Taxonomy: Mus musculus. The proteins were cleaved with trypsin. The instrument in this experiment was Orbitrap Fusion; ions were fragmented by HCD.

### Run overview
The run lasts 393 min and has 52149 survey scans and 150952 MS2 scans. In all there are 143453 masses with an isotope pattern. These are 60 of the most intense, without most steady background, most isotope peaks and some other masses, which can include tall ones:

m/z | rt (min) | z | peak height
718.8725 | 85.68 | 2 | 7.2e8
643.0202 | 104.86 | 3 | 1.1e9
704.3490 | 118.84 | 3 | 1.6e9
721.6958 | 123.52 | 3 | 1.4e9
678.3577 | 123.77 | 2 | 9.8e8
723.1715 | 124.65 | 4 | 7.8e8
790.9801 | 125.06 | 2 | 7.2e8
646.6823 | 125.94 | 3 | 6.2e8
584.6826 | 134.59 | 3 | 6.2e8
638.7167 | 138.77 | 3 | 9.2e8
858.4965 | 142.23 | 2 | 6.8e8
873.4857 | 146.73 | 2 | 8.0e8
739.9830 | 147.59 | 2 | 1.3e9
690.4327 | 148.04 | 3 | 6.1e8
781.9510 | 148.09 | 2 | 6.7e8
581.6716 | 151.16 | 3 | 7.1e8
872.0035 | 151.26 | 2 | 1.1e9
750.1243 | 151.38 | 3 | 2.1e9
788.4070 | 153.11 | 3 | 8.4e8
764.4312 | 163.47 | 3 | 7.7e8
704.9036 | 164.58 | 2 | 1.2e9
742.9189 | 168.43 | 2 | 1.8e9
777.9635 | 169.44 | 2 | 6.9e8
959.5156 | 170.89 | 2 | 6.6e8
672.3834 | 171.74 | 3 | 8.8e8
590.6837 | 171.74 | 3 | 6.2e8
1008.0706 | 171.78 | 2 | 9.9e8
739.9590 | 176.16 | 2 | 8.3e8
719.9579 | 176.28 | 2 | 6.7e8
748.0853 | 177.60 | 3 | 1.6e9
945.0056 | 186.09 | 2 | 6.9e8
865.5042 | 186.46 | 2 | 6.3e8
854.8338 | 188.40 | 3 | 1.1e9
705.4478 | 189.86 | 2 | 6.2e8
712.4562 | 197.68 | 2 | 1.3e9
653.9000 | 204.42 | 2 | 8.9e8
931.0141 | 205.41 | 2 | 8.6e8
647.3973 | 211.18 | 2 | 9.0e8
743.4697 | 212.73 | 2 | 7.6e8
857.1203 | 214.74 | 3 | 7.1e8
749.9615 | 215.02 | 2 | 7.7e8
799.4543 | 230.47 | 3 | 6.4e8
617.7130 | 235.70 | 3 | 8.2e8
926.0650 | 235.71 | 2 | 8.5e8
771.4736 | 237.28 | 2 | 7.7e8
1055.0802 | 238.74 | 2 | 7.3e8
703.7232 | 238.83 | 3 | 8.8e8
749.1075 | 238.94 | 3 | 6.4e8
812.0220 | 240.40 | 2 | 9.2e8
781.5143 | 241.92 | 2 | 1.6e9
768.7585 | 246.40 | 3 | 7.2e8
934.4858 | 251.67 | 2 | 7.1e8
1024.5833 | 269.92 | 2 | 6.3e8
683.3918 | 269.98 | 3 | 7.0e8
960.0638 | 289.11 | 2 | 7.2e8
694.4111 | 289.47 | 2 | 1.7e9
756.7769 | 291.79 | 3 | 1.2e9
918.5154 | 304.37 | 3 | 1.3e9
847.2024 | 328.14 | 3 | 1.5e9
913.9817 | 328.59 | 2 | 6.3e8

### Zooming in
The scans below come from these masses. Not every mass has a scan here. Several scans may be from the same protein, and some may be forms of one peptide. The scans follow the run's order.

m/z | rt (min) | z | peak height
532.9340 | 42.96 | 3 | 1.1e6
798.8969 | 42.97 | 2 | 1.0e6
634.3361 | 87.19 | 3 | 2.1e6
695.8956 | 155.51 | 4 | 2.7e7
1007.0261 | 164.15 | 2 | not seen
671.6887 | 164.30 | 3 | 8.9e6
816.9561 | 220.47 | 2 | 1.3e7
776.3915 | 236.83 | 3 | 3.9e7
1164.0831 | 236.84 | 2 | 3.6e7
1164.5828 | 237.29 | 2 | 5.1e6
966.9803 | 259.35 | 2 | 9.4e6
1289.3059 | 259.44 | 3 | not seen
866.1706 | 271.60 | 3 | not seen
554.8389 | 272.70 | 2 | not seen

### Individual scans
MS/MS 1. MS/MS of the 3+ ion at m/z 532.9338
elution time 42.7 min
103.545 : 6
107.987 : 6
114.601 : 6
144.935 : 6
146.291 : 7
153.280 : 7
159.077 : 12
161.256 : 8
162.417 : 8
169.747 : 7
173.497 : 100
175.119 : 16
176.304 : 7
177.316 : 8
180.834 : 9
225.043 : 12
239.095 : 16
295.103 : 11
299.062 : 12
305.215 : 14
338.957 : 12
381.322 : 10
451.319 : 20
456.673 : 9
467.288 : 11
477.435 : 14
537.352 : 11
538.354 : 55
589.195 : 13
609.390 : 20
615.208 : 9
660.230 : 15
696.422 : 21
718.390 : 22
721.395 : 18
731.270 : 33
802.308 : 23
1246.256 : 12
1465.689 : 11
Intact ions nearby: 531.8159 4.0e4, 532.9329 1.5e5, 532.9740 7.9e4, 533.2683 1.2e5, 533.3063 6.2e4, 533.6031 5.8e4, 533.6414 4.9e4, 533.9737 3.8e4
Fragment annotation: 451.319 y1, 538.354 y2, 609.390 y3, 696.422 y4, 589.195 b5, 660.230 b6, 731.270 b7, 802.308 b8, 305.215 intact tag
Peptide call: PC[Carbamidomethyl]SEDAAAVSASK[TMTpro] (prob. 0.99)

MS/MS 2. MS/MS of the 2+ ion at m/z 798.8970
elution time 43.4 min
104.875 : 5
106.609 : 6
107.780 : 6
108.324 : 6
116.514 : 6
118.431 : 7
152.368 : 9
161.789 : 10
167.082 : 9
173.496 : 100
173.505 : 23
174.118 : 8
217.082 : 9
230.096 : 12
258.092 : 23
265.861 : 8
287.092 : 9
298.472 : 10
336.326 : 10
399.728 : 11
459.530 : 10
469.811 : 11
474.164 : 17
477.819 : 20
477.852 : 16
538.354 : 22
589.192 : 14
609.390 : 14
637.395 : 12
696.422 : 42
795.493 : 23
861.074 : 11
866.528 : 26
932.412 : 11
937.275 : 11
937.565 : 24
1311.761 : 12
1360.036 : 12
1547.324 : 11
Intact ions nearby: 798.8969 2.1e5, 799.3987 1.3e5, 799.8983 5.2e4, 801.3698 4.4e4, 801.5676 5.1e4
Same neutral mass as scan 1, in a different charge state. Shared peaks include that scan's b5, y2, y3 and y4.
Fragment annotation: 538.354 y2, 609.390 y3, 696.422 y4, 795.493 y5, 866.528 y6, 937.565 y7, 258.092 b2, 474.164 b4, 589.192 b5, 230.096 a2
Peptide call: PC[Carbamidomethyl]SEDAAAVSASK[TMTpro] (prob. 0.99)

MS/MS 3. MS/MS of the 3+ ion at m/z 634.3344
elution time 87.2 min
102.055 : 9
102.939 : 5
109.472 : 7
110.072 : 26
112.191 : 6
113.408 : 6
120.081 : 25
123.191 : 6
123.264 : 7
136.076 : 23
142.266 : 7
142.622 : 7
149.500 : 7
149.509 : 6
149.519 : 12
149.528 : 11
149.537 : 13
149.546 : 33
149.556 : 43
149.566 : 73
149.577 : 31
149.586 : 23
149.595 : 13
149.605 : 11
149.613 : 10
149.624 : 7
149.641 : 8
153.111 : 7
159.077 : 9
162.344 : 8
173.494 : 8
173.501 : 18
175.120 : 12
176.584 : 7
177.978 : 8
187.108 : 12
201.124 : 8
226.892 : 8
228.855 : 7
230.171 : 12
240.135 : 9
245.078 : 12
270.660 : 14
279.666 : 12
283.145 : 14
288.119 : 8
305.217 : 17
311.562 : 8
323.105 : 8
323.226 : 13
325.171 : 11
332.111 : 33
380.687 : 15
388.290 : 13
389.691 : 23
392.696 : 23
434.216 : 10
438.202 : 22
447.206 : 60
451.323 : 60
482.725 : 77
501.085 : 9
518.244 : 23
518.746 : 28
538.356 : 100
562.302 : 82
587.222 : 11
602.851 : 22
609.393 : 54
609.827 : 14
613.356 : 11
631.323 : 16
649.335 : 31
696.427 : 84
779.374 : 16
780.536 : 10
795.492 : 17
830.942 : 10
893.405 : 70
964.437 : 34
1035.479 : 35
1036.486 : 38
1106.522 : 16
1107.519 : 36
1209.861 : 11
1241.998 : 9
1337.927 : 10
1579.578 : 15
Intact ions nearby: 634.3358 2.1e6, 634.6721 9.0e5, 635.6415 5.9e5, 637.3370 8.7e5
Relative to scan 1, the neutral mass is about 304.20 Da heavier. Recurring here: that scan's y1, y2, y3 and y4. Shifted by that mass: scan 1's b5 to 893.405, b6 to 964.437, b7 to 1035.479, b8 to 1106.522.
Fragment annotation: 451.323 y1, 538.356 y2, 609.393 y3, 696.427 y4, 795.492 y5, 562.302 b2, 649.335 b3, 893.405 b5, 964.437 b6, 1035.479 b7, 1106.522 b8, 631.323 b3-18, 332.111 internal-SED, 102.055 imm(E), 305.217 intact tag, 1036.486 b7 isotope
Peptide call: [TMTpro]-PC[Carbamidomethyl]SEDAAAVSASK[TMTpro] (prob. 0.99)

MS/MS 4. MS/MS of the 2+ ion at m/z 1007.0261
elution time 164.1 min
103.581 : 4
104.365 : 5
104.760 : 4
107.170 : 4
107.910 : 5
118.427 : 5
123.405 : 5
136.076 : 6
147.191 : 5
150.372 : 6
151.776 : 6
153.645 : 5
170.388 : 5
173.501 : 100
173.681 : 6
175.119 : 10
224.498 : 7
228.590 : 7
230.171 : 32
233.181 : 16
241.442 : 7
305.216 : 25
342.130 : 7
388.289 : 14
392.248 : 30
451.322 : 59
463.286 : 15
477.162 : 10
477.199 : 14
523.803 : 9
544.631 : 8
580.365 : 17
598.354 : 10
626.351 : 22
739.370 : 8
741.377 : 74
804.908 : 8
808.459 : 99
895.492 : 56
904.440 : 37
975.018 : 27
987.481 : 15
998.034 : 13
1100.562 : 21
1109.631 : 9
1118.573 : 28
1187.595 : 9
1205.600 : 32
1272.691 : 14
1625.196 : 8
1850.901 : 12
Fragment annotation: 451.322 y1, 580.365 y2, 808.459 y4, 895.492 y5, 1109.631 y7, 1272.691 y8, 392.248 b1, 463.286 b2, 626.351 b3, 741.377 b4, 904.440 b5, 1118.573 b7, 1205.600 b8, 987.481 b6-18, 1100.562 b7-18, 1187.595 b8-18, 598.354 a3, 998.034 precursor-18(2+), 136.076 imm(Y), 305.216 intact tag
Peptide call: [TMTpro]-SAYDYTISPMEK[TMTpro] (prob. 0.99)

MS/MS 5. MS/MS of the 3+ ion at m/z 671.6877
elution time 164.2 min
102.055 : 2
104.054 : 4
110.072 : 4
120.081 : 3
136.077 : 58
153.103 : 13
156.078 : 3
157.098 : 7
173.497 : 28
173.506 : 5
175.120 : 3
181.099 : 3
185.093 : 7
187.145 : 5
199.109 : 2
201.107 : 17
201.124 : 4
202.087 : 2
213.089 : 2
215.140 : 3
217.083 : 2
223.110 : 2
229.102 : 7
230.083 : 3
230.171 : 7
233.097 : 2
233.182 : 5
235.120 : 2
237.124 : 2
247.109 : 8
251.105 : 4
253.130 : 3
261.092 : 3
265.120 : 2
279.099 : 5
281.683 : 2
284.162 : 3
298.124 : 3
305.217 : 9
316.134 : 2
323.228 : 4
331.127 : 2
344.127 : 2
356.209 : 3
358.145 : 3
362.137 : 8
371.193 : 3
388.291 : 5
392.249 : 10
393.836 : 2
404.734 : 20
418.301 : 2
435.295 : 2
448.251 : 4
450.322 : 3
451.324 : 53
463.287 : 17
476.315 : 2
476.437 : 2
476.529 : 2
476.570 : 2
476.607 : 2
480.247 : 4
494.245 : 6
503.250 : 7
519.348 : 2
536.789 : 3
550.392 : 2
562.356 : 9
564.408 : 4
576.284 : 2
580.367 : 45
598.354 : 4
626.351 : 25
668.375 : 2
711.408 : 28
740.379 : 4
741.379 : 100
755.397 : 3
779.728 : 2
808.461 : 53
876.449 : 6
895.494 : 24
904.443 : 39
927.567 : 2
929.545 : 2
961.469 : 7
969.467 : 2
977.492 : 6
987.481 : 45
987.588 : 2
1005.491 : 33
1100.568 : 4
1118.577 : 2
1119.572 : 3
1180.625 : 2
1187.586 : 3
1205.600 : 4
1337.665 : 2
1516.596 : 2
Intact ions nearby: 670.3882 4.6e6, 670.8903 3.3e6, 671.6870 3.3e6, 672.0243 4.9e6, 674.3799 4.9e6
The same neutral mass as scan 4, in a different charge state and at about the same time. Recurring here: that scan's b4, b5, b7, b8, y1, y2, y4 and y5.
Fragment annotation: 451.324 y1, 580.367 y2, 711.408 y3, 356.209 y3(2+), 808.461 y4, 404.734 y4(2+), 895.494 y5, 448.251 y5(2+), 392.249 b1, 463.287 b2, 626.351 b3, 741.379 b4, 904.443 b5, 1005.491 b6, 1118.577 b7, 1205.600 b8, 562.356 y2-18, 281.683 y2-18(2+), 987.481 b6-18, 1100.568 b7-18, 435.295 a2, 598.354 a3, 876.449 a5, 977.492 a6, 157.098 internal-SP-28, 185.093 internal-SP, 187.145 internal-TI-28, 201.107 internal-PM-28, 201.124 internal-IS, 215.140 internal-TI, 229.102 internal-PM, 233.097 internal-ME-28, 237.124 internal-YT-28, 247.109 internal-YT-18, 251.105 internal-YD-28, 261.092 internal-ME, 265.120 internal-YT, 279.099 internal-YD, 298.124 internal-SPM-18, 316.134 internal-SPM, 358.145 internal-PME, 102.055 imm(E), 104.054 imm(M), 136.077 imm(Y), 305.217 intact tag, 1119.572 b7 isotope
Peptide call: [TMTpro]-SAYDYTISPMEK[TMTpro] (prob. 0.99)

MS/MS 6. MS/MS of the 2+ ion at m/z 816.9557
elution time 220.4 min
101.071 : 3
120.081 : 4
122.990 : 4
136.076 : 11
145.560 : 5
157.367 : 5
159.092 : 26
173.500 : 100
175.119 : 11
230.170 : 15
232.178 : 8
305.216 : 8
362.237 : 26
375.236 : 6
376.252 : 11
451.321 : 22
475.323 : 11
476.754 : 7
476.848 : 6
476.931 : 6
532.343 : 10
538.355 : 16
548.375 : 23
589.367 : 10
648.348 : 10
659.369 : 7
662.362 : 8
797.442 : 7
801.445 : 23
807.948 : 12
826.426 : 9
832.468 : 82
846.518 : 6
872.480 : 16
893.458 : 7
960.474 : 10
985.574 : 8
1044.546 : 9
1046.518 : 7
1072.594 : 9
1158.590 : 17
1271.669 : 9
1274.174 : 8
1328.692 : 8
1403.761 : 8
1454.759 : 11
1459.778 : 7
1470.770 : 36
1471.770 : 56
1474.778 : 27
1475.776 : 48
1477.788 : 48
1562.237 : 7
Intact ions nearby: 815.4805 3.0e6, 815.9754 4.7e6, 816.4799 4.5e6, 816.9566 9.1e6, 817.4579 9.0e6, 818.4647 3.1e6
Fragment annotation: 175.119 y1, 375.236 y3, 648.348 y5, 832.468 y7, 1044.546 y9, 1158.590 y11, 1271.669 y12, 362.237 b1, 475.323 b2, 532.343 b3, 589.367 b4, 801.445 b6, 872.480 b7, 985.574 b8, 1072.594 b9, 807.948 precursor-18(2+), 159.092 imm(W), 305.216 intact tag
Peptide call: [TMTpro]-GLGGPDAISWISR (prob. 0.99)

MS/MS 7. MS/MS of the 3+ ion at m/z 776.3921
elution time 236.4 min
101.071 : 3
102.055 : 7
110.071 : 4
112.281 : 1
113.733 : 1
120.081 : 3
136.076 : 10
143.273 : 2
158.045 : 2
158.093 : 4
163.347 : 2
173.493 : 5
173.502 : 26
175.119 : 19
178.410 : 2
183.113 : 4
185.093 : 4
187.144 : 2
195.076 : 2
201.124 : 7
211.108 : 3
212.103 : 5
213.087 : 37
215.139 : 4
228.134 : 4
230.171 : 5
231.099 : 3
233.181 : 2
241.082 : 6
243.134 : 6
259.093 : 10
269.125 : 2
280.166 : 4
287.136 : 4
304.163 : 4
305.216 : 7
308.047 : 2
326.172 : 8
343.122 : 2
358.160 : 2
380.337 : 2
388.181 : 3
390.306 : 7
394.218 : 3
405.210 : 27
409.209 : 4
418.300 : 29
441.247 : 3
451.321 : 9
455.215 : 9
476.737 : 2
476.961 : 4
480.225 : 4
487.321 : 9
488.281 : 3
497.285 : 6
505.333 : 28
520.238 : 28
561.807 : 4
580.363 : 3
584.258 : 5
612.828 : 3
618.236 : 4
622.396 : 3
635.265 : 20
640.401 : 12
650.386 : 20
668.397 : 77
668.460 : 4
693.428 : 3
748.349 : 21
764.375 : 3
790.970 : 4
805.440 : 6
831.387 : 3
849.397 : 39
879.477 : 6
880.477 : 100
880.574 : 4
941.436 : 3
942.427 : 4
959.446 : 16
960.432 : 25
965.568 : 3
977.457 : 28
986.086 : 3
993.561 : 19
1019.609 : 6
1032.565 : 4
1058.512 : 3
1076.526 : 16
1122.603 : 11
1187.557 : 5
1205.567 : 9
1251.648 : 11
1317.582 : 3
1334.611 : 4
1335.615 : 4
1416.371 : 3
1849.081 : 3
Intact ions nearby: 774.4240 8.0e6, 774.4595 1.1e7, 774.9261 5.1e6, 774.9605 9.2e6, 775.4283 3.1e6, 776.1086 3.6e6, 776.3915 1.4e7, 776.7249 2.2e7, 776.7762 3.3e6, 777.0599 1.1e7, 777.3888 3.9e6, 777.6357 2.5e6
Fragment annotation: 175.119 y1, 304.163 y2, 405.210 y3, 520.238 y4, 635.265 y5, 748.349 y6, 849.397 y7, 977.457 y8, 1076.526 y9, 1205.567 y10, 1334.611 y11, 418.300 b1, 505.333 b2, 668.397 b3, 880.477 b5, 993.561 b6, 1122.603 b7, 1251.648 b8, 158.093 y1-17, 287.136 y2-17, 388.181 y3-17, 618.236 y5-17, 831.387 y7-18, 959.446 y8-18, 960.432 y8-17, 480.225 y8-18(2+), 1058.512 y9-18, 1187.557 y10-18, 1317.582 y11-17, 487.321 b2-18, 650.386 b3-18, 390.306 a1, 640.401 a3, 965.568 a6, 185.093 internal-PD-28, 187.144 internal-TL-28, 213.087 internal-PD, 215.139 internal-TL, 228.134 internal-VQ, 231.099 internal-TE, 241.082 internal-EE-18, 243.134 internal-LE, 259.093 internal-EE, 326.172 internal-PDL, 358.160 internal-DLE, 455.215 internal-PDLE, 584.258 internal-PDLEE, 101.071 imm(Q), 102.055 imm(E), 136.076 imm(Y), 305.216 intact tag, 1335.615 y11 isotope
Peptide call: [TMTpro]-ISYPDLEEVQTLDDTER (prob. 0.99)

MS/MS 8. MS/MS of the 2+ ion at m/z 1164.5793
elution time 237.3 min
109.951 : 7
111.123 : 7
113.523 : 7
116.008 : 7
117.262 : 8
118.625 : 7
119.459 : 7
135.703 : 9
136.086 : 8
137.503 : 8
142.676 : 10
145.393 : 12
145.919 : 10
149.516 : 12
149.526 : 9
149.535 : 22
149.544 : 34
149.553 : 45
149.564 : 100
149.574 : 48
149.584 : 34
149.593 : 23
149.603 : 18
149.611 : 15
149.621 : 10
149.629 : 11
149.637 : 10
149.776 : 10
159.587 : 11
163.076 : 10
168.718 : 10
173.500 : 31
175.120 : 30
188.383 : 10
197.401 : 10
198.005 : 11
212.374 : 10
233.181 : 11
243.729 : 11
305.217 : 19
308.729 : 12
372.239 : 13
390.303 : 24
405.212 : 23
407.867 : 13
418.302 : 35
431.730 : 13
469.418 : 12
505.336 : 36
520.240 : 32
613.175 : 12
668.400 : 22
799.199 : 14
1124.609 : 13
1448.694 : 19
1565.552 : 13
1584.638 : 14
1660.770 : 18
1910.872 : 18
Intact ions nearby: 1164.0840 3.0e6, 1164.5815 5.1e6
Relative to scan 7, the neutral mass is about 0.99 Da heavier. The peaks in common include that scan's b1, b2, b3, y1, y3 and y4.
Fragment annotation: 175.120 y1, 405.212 y3, 520.240 y4, 1448.694 y12, 1660.770 y14, 1910.872 y16, 418.302 b1, 505.336 b2, 668.400 b3, 390.303 a1, 305.217 intact tag
Peptide call: [TMTpro]-ISYPDLEEVQ[Deamidated]TLDDTER (prob. 0.70)

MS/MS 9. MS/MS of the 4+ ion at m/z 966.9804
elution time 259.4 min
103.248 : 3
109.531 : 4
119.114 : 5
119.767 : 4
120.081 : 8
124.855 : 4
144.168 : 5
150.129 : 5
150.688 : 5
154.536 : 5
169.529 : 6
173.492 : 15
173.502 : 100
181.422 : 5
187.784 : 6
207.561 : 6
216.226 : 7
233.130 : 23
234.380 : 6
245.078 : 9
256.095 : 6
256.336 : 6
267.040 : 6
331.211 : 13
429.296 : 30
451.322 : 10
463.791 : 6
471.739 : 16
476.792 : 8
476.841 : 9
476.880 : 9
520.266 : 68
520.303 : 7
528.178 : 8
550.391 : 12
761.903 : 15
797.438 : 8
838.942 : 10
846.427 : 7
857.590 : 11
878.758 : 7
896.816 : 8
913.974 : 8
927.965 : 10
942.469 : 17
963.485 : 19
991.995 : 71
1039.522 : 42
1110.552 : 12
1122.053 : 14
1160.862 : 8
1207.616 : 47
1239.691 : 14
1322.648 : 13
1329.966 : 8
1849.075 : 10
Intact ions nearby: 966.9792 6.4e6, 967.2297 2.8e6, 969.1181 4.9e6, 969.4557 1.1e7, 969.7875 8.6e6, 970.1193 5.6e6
Fragment annotation: 331.211 y3, 942.469 y9, 471.739 y9(2+), 1039.522 y10, 520.266 y10(2+), 1110.552 y11, 1207.616 y12, 1322.648 y13, 1239.691 b7, 761.903 b10(2+), 927.965 b13(2+), 963.485 b14(2+), 991.995 b15(2+), 1122.053 b17(2+), 838.942 b12-18(2+)
Peptide call: [TMTpro]-LEWLQQHPGEATC[Carbamidomethyl]AGPYLSVDPAPPAAEQDVGR selected as M+1 (prob. 0.90)

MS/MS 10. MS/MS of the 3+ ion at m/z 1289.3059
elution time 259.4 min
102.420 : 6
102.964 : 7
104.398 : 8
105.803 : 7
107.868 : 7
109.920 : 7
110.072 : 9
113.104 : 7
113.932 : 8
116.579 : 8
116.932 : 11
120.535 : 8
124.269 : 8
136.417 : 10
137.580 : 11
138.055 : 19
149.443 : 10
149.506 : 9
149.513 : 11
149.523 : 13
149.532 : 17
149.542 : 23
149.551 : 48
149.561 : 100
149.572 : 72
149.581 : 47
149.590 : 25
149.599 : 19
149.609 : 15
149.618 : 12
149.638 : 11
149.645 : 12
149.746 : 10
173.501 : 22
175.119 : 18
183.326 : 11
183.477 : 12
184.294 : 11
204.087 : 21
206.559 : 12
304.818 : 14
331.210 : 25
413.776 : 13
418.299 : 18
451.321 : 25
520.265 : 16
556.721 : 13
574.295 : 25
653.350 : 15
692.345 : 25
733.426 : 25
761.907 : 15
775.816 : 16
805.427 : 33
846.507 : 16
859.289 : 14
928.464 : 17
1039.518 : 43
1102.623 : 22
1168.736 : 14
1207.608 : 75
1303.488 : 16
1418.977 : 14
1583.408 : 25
Fragment annotation: 175.119 y1, 331.210 y3, 574.295 y5, 1039.518 y10, 520.265 y10(2+), 1207.608 y12, 418.299 b1, 733.426 b3, 846.507 b4, 1102.623 b6, 761.907 b10(2+), 110.072 imm(H)
Peptide call: [TMTpro]-LEWLQQHPGEATC[Carbamidomethyl]AGPYLSVDPAPPAAEQDVGR selected as M+2 (prob. 0.90)

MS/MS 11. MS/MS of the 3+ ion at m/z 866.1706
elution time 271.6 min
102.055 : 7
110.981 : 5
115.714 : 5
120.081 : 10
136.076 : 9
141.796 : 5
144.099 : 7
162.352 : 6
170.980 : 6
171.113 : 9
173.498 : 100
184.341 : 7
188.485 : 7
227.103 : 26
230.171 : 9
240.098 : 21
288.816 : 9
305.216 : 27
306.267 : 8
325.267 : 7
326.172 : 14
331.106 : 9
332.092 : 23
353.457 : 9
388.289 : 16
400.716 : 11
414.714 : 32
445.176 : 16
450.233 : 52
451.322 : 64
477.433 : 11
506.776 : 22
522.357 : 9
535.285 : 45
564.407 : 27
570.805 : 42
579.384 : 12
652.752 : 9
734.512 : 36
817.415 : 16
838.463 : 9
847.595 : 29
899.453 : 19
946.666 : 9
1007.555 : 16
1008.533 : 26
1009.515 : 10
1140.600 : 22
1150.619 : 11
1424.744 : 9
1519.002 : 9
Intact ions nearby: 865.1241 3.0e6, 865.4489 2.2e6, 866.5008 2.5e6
Fragment annotation: 451.322 y1, 564.407 y2, 734.512 y4, 847.595 y5, 946.666 y6, 414.714 b5(2+), 899.453 b6, 450.233 b6(2+), 506.776 b7(2+), 535.285 b8(2+), 1140.600 b9, 570.805 b9(2+), 1424.744 b12, 817.415 b14-17(2+), 171.113 internal-LG, 227.103 internal-PE, 326.172 internal-PEV, 102.055 imm(E), 305.216 intact tag
Peptide call: [TMTpro]-HEAGEALGAIGNPEVLGLLK[TMTpro] (prob. 0.99)

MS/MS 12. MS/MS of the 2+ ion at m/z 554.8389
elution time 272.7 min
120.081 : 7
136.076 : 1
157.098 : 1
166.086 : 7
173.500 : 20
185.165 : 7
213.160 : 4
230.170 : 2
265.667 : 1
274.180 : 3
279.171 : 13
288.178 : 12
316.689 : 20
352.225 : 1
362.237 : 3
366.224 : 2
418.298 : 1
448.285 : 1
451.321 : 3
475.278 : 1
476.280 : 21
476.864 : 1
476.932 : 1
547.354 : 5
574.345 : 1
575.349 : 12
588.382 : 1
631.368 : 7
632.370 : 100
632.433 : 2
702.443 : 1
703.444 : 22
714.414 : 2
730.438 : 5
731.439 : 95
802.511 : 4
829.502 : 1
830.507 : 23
Fragment annotation: 166.086 y1, 279.171 y2, 362.237 b1, 476.280 b2, 575.349 b3, 632.370 b4, 731.439 b5, 830.507 b6, 714.414 b5-17, 448.285 a2, 547.354 a3, 703.444 a5, 802.511 a6, 157.098 internal-VG, 185.165 internal-VL-28, 213.160 internal-VL, 120.081 imm(F)
Peptide call: [TMTpro]-GNVGVVLF (prob. 0.99)

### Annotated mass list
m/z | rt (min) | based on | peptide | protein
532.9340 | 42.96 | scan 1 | PC[Carbamidomethyl]SEDAAAVSASK[TMTpro] | Dut
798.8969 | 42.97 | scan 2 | PC[Carbamidomethyl]SEDAAAVSASK[TMTpro] | Dut
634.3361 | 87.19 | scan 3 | [TMTpro]-PC[Carbamidomethyl]SEDAAAVSASK[TMTpro] | Dut
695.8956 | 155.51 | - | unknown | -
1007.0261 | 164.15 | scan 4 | [TMTpro]-SAYDYTISPMEK[TMTpro] | Dut
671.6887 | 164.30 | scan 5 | [TMTpro]-SAYDYTISPMEK[TMTpro] | Dut
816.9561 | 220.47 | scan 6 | [TMTpro]-GLGGPDAISWISR | Dohh
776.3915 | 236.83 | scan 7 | [TMTpro]-ISYPDLEEVQTLDDTER | Dut
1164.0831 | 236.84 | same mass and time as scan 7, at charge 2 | [TMTpro]-ISYPDLEEVQTLDDTER | Dut
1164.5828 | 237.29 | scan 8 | [TMTpro]-ISYPDLEEVQ[Deamidated]TLDDTER (uncertain) | Dut, if the peptide is right
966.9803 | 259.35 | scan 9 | [TMTpro]-LEWLQQHPGEATC[Carbamidomethyl]AGPYLSVDPAPPAAEQDVGR selected as M+1 | Dohh
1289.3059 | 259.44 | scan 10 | [TMTpro]-LEWLQQHPGEATC[Carbamidomethyl]AGPYLSVDPAPPAAEQDVGR selected as M+2 | Dohh
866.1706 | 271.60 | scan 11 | [TMTpro]-HEAGEALGAIGNPEVLGLLK[TMTpro] | Dohh
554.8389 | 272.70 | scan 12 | [TMTpro]-GNVGVVLF | Dut

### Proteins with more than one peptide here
- Scans 1, 2, 3, 4, 5, 7 and 12: 4 peptides of Deoxyuridine 5'-triphosphate nucleotidohydrolase (Dut, Q9CQ43). These scans cover residues 2-14, 50-61, 105-112 and 135-151 of its 162 residues. Scan 8 may belong here too.
- Scans 6, 9, 10 and 11: 3 peptides of Deoxyhypusine hydroxylase (Dohh, Q99LN9). These scans cover residues 33-45, 89-108 and 129-161 of its 302 residues.